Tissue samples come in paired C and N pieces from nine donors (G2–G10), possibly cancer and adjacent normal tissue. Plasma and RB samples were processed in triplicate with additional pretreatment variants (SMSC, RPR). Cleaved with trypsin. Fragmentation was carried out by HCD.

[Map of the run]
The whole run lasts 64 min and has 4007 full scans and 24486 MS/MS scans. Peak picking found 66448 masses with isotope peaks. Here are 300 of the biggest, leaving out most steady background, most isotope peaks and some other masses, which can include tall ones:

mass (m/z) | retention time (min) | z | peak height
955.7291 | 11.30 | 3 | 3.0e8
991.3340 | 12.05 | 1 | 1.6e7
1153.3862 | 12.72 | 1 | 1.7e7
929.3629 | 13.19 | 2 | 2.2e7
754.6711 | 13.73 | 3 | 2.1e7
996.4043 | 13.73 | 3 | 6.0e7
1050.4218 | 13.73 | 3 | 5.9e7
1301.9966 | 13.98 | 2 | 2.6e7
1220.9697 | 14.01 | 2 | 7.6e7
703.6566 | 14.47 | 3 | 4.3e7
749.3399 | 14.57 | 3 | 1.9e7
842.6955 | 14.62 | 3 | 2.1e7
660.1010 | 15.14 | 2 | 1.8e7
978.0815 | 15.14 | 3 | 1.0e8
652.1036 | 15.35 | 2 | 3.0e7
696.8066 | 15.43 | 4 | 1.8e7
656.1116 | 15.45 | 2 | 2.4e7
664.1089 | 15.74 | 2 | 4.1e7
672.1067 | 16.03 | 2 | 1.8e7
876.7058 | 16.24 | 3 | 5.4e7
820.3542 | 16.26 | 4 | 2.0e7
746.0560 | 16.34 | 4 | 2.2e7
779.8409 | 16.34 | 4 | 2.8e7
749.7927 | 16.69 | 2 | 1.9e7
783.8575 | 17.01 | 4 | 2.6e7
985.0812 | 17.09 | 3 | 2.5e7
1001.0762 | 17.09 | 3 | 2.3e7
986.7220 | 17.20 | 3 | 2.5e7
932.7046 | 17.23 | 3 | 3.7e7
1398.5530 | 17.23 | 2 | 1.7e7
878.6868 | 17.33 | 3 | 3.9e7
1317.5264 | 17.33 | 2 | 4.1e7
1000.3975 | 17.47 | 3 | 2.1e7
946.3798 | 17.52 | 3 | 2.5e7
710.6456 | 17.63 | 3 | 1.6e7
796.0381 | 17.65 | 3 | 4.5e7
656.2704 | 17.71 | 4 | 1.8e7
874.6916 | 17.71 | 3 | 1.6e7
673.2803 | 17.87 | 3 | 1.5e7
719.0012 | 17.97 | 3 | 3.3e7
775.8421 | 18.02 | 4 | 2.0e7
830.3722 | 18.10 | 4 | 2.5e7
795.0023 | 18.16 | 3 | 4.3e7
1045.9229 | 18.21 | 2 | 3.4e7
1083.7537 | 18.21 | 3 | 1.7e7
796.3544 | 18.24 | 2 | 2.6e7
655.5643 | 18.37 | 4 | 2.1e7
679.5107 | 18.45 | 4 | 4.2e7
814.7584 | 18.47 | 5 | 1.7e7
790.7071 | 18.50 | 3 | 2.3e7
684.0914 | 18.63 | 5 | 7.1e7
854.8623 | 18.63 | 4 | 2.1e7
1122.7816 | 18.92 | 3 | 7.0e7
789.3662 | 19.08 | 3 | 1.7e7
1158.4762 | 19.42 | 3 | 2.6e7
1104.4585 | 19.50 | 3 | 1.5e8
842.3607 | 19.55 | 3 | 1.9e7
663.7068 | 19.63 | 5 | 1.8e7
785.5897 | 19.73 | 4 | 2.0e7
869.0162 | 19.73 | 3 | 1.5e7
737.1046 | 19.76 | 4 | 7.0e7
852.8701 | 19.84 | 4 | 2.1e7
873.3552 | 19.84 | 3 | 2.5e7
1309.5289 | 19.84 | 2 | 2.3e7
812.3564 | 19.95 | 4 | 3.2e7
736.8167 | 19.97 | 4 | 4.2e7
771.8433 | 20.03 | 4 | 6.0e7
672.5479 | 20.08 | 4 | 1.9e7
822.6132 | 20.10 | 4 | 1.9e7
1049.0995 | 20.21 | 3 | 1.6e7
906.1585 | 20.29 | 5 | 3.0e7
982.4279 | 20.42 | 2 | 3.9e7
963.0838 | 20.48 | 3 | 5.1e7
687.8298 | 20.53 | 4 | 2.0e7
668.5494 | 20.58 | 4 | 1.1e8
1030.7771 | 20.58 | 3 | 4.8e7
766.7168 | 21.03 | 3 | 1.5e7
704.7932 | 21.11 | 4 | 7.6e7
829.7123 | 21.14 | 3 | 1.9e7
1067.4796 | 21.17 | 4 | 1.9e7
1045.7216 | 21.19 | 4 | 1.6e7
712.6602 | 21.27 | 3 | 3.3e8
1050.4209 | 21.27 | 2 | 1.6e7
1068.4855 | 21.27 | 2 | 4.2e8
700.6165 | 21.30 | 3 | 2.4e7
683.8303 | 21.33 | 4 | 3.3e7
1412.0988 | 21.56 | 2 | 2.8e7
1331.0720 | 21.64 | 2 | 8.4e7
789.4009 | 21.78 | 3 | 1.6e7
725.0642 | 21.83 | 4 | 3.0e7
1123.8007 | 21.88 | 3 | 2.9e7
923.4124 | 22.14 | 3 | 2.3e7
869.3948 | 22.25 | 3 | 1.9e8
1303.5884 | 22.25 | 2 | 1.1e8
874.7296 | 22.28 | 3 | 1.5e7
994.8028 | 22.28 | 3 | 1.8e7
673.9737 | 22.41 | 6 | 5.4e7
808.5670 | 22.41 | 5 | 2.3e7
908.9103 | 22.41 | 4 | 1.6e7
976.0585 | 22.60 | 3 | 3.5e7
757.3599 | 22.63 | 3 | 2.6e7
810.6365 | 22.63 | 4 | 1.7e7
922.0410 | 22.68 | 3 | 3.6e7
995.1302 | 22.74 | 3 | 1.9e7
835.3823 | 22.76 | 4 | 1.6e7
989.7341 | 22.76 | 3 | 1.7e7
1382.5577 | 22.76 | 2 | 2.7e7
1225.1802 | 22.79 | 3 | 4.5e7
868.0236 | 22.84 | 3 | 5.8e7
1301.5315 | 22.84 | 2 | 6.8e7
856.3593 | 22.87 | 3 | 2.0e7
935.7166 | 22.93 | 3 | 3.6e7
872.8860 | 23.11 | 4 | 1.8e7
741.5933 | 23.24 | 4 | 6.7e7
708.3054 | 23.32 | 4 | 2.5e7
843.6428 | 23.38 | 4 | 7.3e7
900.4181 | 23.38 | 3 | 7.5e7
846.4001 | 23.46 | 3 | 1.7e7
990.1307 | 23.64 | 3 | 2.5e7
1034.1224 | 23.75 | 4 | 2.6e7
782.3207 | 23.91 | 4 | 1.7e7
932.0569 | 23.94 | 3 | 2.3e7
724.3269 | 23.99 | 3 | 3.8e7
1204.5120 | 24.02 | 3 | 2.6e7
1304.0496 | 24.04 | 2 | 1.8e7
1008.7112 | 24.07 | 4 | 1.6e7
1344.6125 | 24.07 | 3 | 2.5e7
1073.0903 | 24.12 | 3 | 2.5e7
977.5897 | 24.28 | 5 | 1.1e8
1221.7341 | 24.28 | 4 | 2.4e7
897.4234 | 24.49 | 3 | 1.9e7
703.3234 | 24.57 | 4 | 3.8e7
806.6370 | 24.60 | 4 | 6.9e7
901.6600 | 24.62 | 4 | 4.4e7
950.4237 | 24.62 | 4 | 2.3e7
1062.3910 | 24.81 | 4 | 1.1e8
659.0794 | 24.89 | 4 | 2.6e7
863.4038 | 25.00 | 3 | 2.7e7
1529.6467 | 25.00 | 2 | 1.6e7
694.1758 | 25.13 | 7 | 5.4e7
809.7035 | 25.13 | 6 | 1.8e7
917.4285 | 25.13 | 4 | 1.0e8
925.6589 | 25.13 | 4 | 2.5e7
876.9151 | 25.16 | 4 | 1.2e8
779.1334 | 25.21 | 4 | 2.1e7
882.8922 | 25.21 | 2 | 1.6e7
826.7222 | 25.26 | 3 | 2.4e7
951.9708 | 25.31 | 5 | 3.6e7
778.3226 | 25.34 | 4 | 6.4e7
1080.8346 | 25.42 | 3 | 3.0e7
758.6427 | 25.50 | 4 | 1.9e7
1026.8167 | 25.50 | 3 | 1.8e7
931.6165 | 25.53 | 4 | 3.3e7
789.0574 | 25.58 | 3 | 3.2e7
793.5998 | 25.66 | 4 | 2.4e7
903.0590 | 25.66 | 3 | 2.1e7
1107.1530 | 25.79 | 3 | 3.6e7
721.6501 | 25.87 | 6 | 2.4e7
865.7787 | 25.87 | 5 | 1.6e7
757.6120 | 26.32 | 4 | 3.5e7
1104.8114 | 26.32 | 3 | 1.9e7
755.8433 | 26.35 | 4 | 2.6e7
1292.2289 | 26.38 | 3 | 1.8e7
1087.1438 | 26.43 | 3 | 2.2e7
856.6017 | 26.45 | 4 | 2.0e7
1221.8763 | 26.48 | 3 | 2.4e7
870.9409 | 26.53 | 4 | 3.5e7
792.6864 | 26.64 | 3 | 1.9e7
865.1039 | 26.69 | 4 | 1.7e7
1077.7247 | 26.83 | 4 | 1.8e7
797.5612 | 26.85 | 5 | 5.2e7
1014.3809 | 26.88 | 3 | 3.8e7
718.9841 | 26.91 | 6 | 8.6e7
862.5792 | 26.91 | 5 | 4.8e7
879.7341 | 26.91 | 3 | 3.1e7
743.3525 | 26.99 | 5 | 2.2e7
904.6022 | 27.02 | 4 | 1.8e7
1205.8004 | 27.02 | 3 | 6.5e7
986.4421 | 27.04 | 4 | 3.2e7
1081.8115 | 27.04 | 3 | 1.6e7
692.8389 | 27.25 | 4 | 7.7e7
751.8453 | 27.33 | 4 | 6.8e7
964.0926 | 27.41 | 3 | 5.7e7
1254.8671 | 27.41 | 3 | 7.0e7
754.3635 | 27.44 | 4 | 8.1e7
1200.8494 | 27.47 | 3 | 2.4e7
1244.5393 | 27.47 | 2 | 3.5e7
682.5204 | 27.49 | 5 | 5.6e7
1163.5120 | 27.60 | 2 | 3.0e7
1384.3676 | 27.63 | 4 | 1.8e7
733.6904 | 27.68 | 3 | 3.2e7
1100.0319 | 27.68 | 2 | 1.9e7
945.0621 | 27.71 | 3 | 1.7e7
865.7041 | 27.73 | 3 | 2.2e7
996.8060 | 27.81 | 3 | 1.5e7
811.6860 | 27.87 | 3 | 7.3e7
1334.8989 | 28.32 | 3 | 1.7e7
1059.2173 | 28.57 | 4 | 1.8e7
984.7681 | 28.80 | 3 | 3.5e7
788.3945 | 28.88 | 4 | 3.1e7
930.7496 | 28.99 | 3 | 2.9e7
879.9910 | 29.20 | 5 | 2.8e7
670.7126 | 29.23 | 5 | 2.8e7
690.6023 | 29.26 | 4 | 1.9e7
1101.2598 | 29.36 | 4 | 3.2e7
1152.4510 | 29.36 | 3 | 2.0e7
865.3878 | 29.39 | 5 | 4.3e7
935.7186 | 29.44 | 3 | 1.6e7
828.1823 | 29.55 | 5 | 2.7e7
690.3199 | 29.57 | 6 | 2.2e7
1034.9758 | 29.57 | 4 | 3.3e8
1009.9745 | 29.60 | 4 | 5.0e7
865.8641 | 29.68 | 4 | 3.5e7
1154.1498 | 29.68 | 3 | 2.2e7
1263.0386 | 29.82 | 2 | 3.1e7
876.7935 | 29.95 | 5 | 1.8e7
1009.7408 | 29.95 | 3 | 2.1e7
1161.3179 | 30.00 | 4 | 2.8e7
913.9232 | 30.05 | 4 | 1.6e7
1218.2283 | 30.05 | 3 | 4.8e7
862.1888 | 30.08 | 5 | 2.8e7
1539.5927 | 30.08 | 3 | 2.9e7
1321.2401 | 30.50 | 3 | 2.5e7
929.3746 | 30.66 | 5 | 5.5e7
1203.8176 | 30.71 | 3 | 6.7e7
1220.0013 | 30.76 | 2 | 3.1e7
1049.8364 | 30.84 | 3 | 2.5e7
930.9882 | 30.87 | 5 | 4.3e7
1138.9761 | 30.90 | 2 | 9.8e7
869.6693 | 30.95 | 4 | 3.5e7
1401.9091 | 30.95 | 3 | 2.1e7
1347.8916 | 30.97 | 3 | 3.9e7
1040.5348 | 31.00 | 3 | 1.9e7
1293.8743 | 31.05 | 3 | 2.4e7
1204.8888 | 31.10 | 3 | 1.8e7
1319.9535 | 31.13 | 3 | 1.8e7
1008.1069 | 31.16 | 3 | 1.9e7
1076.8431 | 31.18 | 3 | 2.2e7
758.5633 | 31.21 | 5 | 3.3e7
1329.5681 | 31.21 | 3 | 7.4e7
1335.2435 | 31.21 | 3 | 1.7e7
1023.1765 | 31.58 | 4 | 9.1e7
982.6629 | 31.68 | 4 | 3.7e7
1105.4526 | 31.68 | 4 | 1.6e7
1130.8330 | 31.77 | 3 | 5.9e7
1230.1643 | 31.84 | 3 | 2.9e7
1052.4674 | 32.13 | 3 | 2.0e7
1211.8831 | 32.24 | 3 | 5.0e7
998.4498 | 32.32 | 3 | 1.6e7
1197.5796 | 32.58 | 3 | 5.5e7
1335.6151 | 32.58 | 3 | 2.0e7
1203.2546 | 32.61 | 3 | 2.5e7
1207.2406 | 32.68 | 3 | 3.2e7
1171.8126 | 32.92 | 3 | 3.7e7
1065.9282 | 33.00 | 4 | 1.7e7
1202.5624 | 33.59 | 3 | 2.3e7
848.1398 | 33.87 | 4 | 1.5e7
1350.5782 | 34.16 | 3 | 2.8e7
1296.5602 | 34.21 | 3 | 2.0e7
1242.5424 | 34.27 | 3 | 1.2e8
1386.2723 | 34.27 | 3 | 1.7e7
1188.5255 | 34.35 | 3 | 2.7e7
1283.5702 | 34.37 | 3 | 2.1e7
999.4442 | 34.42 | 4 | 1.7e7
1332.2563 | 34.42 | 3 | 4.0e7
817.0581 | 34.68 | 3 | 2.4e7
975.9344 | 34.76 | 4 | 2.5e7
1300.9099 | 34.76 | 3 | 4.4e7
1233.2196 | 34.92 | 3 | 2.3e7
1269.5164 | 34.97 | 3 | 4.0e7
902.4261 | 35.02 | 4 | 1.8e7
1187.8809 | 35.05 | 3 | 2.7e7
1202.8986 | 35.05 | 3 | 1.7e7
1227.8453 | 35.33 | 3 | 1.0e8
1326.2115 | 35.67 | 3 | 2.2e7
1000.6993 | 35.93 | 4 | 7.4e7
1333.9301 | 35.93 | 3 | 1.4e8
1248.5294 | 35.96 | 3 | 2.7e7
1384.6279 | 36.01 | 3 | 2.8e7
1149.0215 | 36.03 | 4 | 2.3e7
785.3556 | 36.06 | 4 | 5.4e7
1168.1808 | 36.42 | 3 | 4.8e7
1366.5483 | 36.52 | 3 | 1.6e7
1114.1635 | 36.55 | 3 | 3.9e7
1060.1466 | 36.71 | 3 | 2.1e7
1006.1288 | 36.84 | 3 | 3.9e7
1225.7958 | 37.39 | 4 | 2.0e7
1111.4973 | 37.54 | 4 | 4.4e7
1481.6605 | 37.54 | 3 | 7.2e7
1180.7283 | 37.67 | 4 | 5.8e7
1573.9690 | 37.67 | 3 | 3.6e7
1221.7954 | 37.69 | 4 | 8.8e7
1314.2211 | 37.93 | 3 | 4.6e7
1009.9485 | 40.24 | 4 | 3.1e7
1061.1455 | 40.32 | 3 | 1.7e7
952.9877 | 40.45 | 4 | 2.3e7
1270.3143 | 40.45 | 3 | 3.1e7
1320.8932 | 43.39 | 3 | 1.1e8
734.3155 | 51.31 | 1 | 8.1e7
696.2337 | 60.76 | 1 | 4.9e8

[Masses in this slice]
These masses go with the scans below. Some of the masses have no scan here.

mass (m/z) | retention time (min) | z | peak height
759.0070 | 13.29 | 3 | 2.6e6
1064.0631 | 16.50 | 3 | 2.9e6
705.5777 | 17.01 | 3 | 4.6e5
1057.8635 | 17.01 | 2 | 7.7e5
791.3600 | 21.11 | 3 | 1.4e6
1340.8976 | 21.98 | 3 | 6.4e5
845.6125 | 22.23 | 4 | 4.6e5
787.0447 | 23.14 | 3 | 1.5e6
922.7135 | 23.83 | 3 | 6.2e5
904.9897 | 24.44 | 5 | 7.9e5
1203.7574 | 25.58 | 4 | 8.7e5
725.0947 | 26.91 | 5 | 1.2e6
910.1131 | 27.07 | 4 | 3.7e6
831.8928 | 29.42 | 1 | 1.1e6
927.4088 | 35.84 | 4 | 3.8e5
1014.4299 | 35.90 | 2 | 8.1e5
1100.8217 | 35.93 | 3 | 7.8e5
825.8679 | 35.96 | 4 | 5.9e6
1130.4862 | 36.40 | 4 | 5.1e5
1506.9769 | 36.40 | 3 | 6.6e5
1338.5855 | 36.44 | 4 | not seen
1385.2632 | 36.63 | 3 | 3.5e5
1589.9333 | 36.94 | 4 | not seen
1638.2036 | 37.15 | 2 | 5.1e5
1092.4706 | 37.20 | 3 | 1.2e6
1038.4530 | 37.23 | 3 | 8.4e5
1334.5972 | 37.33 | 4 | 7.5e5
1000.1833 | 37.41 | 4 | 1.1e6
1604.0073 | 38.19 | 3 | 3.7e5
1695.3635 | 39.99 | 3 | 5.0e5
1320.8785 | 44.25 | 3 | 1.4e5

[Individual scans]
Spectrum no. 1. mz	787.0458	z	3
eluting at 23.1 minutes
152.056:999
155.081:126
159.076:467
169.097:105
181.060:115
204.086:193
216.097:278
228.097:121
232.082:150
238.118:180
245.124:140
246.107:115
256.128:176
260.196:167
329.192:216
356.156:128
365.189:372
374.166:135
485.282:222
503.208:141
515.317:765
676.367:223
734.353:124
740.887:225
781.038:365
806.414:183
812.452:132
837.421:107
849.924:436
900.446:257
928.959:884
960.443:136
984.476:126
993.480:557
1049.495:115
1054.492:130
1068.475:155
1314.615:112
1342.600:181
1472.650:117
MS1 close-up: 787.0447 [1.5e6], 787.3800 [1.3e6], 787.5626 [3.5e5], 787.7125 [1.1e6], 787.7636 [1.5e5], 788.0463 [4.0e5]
Peptide matches:
1. TGSQEGTSMEGSRPAAPAEPGTLK (99%)
Peaks accounted for: 155.081 int PG; 159.076 b2; 169.097 int PA; 216.097 int SQ; 228.097 b3-H2O; 238.118 int PGT-H2O; 246.107 b3; 256.128 int PGT; 260.196 y2; 356.156 b4-H2O; 374.166 b4; 503.208 b5; 515.317 y5; 676.367 y14^2; 734.353 y22^3; 740.887 y15^2; 781.038 precursor-H2O^3; 806.414 y16^2; 812.452 y8; 849.924 y17^2; 900.446 y18^2; 928.959 y19^2; 984.476 y20-H2O^2; 993.480 y20^2

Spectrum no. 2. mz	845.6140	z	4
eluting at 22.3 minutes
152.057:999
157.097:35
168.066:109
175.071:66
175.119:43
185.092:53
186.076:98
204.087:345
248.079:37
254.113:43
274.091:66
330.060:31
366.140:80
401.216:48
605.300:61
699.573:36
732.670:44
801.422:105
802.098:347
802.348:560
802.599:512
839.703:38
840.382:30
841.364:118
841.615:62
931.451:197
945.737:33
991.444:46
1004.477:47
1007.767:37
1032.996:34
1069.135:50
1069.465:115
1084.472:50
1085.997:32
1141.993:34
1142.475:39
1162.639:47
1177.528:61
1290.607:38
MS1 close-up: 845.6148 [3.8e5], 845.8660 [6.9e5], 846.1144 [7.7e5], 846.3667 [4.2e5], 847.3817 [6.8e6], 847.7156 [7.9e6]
Peptide matches:
1. SSPSSVTNSSYDGESDSQHHLSC[+57.0215]EPVSQTNR (90%)
Peaks accounted for: 175.071 b2; 175.119 y1; 254.113 b3-H2O; 401.216 y7^2; 605.300 y5; 801.422 y7; 802.098 y29^4; 802.348 y29^4 isotope; 802.599 y29^4 2nd isotope; 841.364 precursor-NH3^4; 841.615 precursor-NH3^4 isotope; 945.737 y25^3; 991.444 y17^2; 1007.767 y27^3; 1069.135 y29^3; 1069.465 y29^3 isotope; 1084.472 y19^2; 1141.993 y20^2; 1177.528 y10; 1290.607 y11

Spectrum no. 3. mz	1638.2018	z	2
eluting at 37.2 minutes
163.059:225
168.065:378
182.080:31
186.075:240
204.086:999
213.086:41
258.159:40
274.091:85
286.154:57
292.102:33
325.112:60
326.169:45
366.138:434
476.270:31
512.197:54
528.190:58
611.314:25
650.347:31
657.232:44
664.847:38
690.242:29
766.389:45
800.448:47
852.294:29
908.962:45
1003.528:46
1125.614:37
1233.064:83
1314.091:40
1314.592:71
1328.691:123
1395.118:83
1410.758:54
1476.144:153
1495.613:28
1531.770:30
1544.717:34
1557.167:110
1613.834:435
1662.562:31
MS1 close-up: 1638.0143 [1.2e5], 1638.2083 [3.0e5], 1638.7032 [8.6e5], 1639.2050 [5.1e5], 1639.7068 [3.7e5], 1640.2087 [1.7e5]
Peptide matches:
1. VWPDLPNITIDK with an N-glycan of about 1865 Da, composition not settled (90%)
Peaks accounted for: 168.065 ox HexNAc-2H2O; 186.075 ox HexNAc-H2O; 204.086 ox HexNAc; 213.086 int PD; 258.159 a2; 286.154 b2; 326.169 int PDL; 366.138 ox HexHexNAc; 476.270 y4; 528.190 ox Hex2HexNAc; 611.314 b5; 650.347 int PDLPNI; 800.448 y7; 908.962 Y2^2; 1125.614 y10; 1410.758 Y0; 1613.834 Y1

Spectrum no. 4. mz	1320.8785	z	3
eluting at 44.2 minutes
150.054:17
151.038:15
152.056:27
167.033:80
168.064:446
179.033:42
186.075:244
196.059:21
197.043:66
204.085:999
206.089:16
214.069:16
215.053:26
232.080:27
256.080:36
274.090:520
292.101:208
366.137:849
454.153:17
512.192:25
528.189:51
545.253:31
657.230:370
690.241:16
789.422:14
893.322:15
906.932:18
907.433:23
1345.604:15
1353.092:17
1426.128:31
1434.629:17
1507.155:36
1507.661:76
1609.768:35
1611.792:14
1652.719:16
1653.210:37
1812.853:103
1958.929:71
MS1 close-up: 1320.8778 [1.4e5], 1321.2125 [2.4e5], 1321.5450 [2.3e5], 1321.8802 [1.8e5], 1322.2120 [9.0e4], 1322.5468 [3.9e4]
Peptide matches: not identified

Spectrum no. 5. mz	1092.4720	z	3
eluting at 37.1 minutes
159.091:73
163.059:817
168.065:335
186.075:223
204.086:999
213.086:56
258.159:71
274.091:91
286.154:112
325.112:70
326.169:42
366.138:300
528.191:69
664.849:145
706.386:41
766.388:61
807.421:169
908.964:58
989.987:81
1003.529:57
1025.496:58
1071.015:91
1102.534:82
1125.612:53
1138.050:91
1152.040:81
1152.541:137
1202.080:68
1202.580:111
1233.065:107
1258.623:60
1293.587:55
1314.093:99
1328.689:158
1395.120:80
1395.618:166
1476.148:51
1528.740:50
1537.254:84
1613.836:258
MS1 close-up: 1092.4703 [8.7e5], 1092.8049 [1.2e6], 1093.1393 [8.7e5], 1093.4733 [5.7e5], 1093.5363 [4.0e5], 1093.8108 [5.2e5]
Peptide matches: no confident match

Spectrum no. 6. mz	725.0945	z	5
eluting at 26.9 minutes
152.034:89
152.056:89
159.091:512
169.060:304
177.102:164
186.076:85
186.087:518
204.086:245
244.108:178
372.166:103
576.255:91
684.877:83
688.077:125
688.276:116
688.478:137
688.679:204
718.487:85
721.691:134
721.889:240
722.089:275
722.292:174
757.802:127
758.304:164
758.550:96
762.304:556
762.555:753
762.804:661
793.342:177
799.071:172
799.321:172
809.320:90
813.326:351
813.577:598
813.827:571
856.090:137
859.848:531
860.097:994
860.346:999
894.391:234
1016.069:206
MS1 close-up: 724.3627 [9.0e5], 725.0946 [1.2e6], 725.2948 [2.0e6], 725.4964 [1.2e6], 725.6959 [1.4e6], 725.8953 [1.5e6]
Peptide matches:
1. GQWGFPSC[+57.0215]RPC[+57.0215]VC[+57.0215]NGHADEC[+57.0215]NTHTGAC[+57.0215]LGC[+57.0215]R (60%)
Peaks accounted for: 159.091 imm. W; 169.060 b2-NH3; 186.087 b2; 372.166 b3; 576.255 b5; 688.077 y29^5; 688.276 y29^5 isotope; 688.478 y29^5 2nd isotope; 688.679 y29^5 3rd isotope; 721.691 precursor-NH3^5; 721.889 precursor-NH3^5 isotope; 722.089 precursor-NH3^5 2nd isotope; 722.292 precursor-NH3^5 3rd isotope; 793.342 y7; 894.391 y8; 1016.069 y26^3

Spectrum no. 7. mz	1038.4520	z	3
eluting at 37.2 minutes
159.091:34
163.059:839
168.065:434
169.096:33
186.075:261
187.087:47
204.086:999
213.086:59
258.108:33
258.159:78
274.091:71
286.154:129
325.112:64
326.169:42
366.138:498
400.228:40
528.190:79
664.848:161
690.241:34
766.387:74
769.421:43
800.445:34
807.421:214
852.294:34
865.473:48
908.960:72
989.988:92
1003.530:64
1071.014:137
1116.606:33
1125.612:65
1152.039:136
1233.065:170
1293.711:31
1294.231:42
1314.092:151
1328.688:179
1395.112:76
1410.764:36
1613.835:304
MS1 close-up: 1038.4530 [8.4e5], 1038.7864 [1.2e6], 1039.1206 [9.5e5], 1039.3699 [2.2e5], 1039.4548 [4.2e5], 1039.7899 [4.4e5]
Peptide matches: unidentified

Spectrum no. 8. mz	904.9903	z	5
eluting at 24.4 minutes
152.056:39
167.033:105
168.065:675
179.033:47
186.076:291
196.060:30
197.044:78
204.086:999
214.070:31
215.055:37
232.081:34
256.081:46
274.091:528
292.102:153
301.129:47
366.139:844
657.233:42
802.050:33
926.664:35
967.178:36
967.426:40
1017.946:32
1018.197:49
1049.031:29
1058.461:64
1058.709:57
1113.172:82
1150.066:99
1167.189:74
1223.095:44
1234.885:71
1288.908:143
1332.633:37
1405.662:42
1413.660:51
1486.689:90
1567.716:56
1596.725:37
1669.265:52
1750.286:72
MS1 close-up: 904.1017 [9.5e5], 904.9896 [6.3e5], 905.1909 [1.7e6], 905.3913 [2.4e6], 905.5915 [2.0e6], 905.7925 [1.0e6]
Peptide matches: none found

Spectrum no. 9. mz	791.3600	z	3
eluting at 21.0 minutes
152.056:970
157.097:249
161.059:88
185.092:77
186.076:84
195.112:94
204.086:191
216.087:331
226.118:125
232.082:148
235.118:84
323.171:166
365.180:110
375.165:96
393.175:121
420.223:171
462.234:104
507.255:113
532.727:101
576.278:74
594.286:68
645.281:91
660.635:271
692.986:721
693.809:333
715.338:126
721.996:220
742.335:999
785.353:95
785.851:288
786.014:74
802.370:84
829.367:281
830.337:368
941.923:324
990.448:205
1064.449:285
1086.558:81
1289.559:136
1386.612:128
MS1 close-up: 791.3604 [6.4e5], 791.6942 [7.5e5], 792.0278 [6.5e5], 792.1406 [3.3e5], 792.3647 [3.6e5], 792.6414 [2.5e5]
Peptide matches: no confident match

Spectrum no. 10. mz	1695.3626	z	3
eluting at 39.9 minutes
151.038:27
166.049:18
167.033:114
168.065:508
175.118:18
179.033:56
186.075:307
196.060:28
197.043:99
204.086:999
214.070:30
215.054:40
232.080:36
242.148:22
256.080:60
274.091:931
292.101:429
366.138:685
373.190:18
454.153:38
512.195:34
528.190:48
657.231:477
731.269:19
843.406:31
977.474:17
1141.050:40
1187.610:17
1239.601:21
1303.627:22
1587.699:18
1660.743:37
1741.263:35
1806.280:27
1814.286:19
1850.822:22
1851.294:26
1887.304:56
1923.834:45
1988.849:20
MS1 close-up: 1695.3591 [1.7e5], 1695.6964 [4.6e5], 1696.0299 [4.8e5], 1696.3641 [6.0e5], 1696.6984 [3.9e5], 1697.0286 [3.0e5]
Peptide matches: no reliable match

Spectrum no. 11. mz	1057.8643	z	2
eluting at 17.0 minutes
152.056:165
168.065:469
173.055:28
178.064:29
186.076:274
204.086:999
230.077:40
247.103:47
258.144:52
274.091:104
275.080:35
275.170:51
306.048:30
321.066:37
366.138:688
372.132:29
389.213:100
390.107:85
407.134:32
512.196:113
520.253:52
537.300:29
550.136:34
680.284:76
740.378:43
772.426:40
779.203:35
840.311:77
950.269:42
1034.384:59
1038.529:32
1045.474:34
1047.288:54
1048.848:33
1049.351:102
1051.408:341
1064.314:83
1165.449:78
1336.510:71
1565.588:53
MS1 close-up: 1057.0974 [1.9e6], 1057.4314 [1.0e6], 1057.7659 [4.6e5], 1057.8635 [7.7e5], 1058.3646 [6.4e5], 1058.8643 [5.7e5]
Peptide matches:
1. DGGC[+57.0215]C[+57.0215]GGDGNNPNC[+57.0215]C[+57.0215]MNQK (99%)
Peaks accounted for: 173.055 b2; 230.077 b3; 258.144 y2-NH3; 275.080 int GGC[+57.0215]; 275.170 y2; 372.132 int PNC[+57.0215]; 389.213 y3; 390.107 b4; 520.253 y4; 550.136 b5; 680.284 y5; 779.203 b8; 840.311 y6; 950.269 b10; 1034.384 y8-NH3; 1047.288 b11-NH3; 1048.848 precursor-H2O^2; 1049.351 precursor-NH3^2; 1051.408 y8; 1064.314 b11; 1165.449 y9; 1336.510 y11; 1565.588 y14

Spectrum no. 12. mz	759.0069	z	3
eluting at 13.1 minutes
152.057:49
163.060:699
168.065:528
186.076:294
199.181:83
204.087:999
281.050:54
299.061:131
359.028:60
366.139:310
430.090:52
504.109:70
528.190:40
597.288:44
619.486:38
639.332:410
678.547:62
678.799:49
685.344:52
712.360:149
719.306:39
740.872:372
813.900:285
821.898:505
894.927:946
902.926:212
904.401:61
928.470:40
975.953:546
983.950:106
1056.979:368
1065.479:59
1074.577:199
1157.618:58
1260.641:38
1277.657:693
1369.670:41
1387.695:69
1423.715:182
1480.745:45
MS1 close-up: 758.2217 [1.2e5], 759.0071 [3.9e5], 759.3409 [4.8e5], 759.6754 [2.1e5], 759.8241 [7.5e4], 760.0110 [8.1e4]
Peptide matches: unassigned

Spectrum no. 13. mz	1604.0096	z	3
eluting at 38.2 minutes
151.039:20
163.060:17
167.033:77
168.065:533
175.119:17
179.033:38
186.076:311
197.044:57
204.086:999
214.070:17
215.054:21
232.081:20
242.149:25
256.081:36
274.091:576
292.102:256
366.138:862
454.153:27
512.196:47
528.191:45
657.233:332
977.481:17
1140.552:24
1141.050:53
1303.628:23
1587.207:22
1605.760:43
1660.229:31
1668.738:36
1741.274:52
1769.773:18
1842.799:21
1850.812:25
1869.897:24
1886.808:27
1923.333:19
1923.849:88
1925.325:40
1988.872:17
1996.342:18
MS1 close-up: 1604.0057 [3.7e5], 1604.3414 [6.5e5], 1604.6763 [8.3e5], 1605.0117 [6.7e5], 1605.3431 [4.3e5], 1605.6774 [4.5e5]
Peptide matches: no confident match

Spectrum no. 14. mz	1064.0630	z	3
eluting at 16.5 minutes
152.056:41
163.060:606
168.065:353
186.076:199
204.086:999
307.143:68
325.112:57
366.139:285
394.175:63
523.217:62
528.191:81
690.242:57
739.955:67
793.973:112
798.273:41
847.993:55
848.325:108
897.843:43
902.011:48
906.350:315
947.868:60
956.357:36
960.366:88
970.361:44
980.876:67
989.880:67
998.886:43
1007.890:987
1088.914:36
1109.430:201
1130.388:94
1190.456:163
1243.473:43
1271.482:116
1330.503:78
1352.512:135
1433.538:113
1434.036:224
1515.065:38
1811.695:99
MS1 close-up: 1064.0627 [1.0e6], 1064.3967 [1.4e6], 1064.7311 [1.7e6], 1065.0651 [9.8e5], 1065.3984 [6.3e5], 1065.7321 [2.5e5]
Peptide matches:
1. N[+1378.4757]ETHSIC[+57.0215]TAC[+57.0215]DESC[+57.0215]K (90%)
Peaks accounted for: 168.065 ox HexNAc-2H2O; 186.076 ox HexNAc-H2O; 204.086 ox HexNAc; 307.143 y2; 366.139 ox HexHexNAc; 394.175 y3; 523.217 y4; 528.191 ox Hex2HexNAc; 739.955 Y2^3; 793.973 Y3^3; 798.273 y6; 847.993 Y4^3; 848.325 Y4^3 isotope; 902.011 Y5^3; 906.350 Y0^2; 970.361 y8; 1007.890 Y1^2; 1109.430 Y2^2; 1130.388 y9; 1190.456 Y3^2; 1243.473 y10; 1271.482 b11-H2O; 1330.503 y11; 1352.512 Y5^2; 1811.695 Y0

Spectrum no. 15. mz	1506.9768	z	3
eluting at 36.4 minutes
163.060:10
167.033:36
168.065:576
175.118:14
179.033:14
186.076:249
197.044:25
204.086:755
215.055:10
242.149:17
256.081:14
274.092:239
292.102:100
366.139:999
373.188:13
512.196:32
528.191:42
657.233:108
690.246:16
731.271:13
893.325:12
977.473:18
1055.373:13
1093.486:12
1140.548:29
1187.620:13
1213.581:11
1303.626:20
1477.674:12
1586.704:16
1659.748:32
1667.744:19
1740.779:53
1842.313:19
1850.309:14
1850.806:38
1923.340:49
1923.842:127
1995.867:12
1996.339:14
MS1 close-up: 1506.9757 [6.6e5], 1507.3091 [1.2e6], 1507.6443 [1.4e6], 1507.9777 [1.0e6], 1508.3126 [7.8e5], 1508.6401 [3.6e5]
Peptide matches:
1. IQMLSFAGEPLPQNSSMAR with an N-glycan of about 2442 Da, composition not settled (90%)
Peaks accounted for: 168.065 ox HexNAc-2H2O; 175.118 y1; 186.076 ox HexNAc-H2O; 204.086 ox HexNAc; 242.149 b2; 366.139 ox HexHexNAc; 373.188 b3; 512.196 ox HexHexNAcFuc; 528.191 ox Hex2HexNAc; 977.473 b9; 1140.548 Y1^2; 1187.620 b11; 1213.581 Y1+Fuc^2

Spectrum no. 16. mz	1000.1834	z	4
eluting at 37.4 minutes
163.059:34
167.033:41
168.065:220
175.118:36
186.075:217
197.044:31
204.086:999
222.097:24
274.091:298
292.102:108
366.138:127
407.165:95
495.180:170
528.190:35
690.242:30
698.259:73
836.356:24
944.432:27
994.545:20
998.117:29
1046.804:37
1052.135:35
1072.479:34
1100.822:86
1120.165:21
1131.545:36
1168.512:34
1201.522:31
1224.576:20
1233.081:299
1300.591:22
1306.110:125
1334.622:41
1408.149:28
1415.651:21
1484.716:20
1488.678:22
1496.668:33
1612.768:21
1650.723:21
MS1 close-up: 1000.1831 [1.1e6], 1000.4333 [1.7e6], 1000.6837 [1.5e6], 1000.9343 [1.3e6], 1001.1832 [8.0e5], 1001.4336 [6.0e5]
Peptide matches:
1. TN[+1735.6293]STFVQALVEHVKEEC[+57.0215]DR (90%)
Peaks accounted for: 168.065 ox HexNAc-2H2O; 175.118 y1; 186.075 ox HexNAc-H2O; 204.086 ox HexNAc; 274.091 ox NeuAc-H2O; 292.102 ox NeuAc; 366.138 ox HexHexNAc; 528.190 ox Hex2HexNAc; 690.242 y5-H2O; 836.356 y6; 998.117 Y4^3; 1052.135 Y5^3; 1072.479 y8; 1131.545 Y0^2; 1201.522 y9; 1233.081 Y1^2; 1300.591 y10; 1306.110 Y1+Fuc^2; 1334.622 Y2^2; 1415.651 Y3^2; 1484.716 y12; 1496.668 Y4^2; 1612.768 y13

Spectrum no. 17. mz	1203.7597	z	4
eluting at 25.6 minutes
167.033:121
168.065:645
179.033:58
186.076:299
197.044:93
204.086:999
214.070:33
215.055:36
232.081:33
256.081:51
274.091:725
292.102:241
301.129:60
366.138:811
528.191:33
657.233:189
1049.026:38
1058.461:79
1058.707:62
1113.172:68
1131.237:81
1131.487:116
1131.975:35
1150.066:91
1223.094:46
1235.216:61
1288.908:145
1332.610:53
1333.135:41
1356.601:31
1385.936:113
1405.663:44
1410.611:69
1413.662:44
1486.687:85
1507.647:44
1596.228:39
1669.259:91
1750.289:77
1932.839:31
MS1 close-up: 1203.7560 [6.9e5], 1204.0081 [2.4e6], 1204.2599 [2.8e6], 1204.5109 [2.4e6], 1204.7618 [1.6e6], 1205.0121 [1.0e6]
Peptide matches: no peptide assigned

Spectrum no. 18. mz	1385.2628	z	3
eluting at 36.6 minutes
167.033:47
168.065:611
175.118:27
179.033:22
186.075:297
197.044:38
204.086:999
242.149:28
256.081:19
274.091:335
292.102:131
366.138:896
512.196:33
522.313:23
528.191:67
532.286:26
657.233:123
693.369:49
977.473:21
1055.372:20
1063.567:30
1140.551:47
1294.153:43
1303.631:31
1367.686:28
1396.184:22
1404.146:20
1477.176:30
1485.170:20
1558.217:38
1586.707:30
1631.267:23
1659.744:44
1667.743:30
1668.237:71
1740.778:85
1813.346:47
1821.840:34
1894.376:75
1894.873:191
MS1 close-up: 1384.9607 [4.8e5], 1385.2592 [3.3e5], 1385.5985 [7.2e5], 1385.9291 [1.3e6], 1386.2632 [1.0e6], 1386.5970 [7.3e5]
Peptide matches: unknown

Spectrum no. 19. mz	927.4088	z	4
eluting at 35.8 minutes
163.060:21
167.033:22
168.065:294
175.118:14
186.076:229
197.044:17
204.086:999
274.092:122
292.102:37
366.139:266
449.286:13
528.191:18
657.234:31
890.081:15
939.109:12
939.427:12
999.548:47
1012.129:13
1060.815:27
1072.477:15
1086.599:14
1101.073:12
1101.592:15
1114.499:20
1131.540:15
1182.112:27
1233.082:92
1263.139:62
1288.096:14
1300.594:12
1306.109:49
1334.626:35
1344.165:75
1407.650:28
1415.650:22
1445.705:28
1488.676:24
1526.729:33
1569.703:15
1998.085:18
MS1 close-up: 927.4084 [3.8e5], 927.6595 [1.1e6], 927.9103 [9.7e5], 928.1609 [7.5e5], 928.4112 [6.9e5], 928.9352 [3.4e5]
Peptide matches: no reliable match

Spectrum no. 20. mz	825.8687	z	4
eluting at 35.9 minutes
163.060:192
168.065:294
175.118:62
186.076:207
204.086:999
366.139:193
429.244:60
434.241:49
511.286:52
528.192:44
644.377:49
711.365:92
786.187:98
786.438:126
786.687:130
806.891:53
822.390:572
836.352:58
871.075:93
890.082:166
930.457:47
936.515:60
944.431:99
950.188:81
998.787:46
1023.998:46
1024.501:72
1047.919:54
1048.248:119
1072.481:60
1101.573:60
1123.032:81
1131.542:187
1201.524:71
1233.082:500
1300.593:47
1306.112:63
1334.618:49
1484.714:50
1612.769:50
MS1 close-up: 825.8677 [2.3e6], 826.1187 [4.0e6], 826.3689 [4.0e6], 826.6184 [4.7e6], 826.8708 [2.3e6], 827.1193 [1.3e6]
Peptide matches:
1. TN[+1038.3751]STFVQALVEHVKEEC[+57.0215]DR (90%)
Peaks accounted for: 168.065 ox HexNAc-2H2O; 175.118 y1; 186.076 ox HexNAc-H2O; 204.086 ox HexNAc; 366.139 ox HexHexNAc; 528.192 ox Hex2HexNAc; 806.891 y13^2; 822.390 Y1^3; 836.352 y6; 871.075 Y1+Fuc^3; 890.082 Y2^3; 1023.998 y17^2; 1024.501 y17^2 isotope; 1072.481 y8; 1131.542 Y0^2; 1201.524 y9; 1233.082 Y1^2; 1300.593 y10; 1306.112 Y1+Fuc^2; 1334.618 Y2^2; 1484.714 y12; 1612.769 y13

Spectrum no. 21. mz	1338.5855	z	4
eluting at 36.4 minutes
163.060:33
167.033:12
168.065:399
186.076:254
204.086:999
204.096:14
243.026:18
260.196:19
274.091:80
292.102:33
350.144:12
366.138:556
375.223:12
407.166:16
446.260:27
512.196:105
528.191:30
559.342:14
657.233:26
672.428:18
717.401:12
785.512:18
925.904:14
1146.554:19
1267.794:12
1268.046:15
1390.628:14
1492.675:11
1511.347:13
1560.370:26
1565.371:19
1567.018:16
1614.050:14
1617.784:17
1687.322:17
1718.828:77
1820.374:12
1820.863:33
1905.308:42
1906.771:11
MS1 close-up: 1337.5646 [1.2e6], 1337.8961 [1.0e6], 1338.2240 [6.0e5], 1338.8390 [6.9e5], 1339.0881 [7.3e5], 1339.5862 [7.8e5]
Peptide matches: no confident match

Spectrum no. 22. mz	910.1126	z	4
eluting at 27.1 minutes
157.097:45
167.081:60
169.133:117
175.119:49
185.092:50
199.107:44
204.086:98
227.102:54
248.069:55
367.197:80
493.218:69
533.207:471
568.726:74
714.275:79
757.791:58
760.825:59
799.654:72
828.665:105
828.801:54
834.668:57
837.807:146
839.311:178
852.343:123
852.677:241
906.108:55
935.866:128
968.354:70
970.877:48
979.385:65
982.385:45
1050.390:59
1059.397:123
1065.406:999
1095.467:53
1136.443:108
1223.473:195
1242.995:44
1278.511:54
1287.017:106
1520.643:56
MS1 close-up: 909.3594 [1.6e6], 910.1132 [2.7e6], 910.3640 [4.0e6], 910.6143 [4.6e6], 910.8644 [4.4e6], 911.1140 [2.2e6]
Peptide matches:
1. C[+57.0215]PAHSHYELC[+57.0215]GDSC[+57.0215]PVSC[+57.0215]PSLSAPEGC[+57.0215]ESAC[+57.0215]R (90%)
Peaks accounted for: 157.097 int PS-CO; 167.081 int PS-H2O; 175.119 y1; 185.092 int PS; 199.107 int PE-CO; 227.102 int PE; 248.069 int SC[+57.0215]; 493.218 y4; 533.207 y9^2; 568.726 y10^2; 714.275 b12^2; 757.791 b13^2; 760.825 y14^2; 828.801 b14-H2O^2; 834.668 b22^3; 837.807 b14^2; 839.311 y7; 935.866 b16^2; 968.354 y8; 979.385 b17^2; 982.385 b8; 1050.390 b18-H2O^2; 1059.397 b18^2; 1065.406 y9; 1095.467 b9; 1136.443 y10; 1223.473 y11; 1287.017 b23^2; 1520.643 y14

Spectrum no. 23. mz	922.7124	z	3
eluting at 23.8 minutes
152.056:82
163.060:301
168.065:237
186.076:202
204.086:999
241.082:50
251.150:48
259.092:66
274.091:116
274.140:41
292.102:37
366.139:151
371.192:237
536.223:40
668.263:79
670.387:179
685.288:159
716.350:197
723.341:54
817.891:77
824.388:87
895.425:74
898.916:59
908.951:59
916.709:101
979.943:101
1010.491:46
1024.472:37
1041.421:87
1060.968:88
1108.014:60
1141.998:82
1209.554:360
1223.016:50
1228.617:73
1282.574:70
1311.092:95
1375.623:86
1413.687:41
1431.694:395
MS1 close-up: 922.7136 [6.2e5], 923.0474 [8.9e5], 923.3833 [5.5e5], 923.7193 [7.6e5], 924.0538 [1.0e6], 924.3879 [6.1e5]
Peptide matches:
1. AEGNNQAPGEEEEEEEEATNTHPPAS (90%)
Peaks accounted for: 274.140 y3; 371.192 y4; 668.263 b7-NH3; 685.288 b7; 723.341 y7; 824.388 y8; 895.425 y9; 916.709 precursor-H2O^3; 1024.472 y10; 1041.421 y19^2

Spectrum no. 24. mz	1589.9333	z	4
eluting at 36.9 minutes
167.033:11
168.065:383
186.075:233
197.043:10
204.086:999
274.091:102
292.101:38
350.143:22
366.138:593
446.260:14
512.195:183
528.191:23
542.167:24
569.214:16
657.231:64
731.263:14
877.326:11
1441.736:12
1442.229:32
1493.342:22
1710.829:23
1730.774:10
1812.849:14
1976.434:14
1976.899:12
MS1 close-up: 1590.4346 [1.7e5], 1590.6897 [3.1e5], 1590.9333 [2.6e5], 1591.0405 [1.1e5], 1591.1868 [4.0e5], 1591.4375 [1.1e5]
Peptide matches: no peptide assigned

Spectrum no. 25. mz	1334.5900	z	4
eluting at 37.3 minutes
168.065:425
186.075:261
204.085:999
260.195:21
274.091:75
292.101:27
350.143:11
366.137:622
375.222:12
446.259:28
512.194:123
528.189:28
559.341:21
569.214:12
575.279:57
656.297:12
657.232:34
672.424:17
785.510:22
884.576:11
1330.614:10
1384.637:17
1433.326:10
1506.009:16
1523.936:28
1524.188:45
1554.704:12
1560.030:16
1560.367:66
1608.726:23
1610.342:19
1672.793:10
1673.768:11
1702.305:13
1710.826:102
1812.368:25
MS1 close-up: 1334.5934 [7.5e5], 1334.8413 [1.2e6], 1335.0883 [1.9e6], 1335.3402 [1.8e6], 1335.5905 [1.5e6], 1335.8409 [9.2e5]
Peptide matches:
1. VAENNQPMNAHSNFTYDASNQVLLIADLK plus an N-glycan near 2118 Da; its composition is open (90%)
Peaks accounted for: 168.065 ox HexNAc-2H2O; 186.075 ox HexNAc-H2O; 204.085 ox HexNAc; 260.195 y2; 366.137 ox HexHexNAc; 375.222 y3; 446.259 y4; 512.194 ox HexHexNAcFuc; 528.189 ox Hex2HexNAc; 559.341 y5; 656.297 b6; 672.424 y6; 785.510 y7; 884.576 y8; 1710.826 Y1^2; 1812.368 Y2^2

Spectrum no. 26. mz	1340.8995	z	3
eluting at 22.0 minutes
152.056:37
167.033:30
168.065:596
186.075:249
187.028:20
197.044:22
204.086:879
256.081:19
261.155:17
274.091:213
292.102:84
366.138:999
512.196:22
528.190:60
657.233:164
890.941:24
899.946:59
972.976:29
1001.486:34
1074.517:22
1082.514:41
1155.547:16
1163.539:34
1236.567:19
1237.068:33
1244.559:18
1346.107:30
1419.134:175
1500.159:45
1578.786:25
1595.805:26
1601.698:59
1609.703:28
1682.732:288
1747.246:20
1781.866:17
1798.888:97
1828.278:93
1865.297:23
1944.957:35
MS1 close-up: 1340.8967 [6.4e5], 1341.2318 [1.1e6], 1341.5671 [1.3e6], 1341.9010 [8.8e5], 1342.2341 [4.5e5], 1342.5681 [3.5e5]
Peptide matches: no confident match

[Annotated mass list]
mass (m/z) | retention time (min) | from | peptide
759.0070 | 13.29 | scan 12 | no label
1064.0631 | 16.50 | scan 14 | N[+1378.4757]ETHSIC[+57.0215]TAC[+57.0215]DESC[+57.0215]K
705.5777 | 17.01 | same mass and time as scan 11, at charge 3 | DGGC[+57.0215]C[+57.0215]GGDGNNPNC[+57.0215]C[+57.0215]MNQK
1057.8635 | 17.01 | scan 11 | DGGC[+57.0215]C[+57.0215]GGDGNNPNC[+57.0215]C[+57.0215]MNQK
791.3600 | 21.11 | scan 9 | no label
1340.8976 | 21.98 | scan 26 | no label
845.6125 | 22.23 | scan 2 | SSPSSVTNSSYDGESDSQHHLSC[+57.0215]EPVSQTNR
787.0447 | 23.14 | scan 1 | TGSQEGTSMEGSRPAAPAEPGTLK
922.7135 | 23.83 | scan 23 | AEGNNQAPGEEEEEEEEATNTHPPAS
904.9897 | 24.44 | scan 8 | no label
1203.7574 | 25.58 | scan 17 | no label
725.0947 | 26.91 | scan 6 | GQWGFPSC[+57.0215]RPC[+57.0215]VC[+57.0215]NGHADEC[+57.0215]NTHTGAC[+57.0215]LGC[+57.0215]R (uncertain)
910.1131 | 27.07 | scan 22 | C[+57.0215]PAHSHYELC[+57.0215]GDSC[+57.0215]PVSC[+57.0215]PSLSAPEGC[+57.0215]ESAC[+57.0215]R
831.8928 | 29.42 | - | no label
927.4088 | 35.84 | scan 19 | no label
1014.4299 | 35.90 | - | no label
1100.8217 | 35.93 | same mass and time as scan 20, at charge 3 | TN[+1038.3751]STFVQALVEHVKEEC[+57.0215]DR
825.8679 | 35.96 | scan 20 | TN[+1038.3751]STFVQALVEHVKEEC[+57.0215]DR
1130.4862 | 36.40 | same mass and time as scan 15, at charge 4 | IQMLSFAGEPLPQNSSMAR plus an N-glycan near 2442 Da; its composition is open
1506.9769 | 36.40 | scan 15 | IQMLSFAGEPLPQNSSMAR carrying about 2442 Da of N-glycan of unsettled composition
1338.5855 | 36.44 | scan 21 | no label
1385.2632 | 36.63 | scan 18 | no label
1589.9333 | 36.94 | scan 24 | no label
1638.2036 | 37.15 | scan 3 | VWPDLPNITIDK plus an N-glycan near 1865 Da; its composition is open
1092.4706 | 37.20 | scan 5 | no label
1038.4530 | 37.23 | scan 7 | no label
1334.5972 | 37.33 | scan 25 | VAENNQPMNAHSNFTYDASNQVLLIADLK plus an N-glycan near 2118 Da; its composition is open
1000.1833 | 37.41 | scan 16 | TN[+1735.6293]STFVQALVEHVKEEC[+57.0215]DR
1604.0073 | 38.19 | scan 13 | no label
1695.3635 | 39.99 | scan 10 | no label
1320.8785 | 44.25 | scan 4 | no label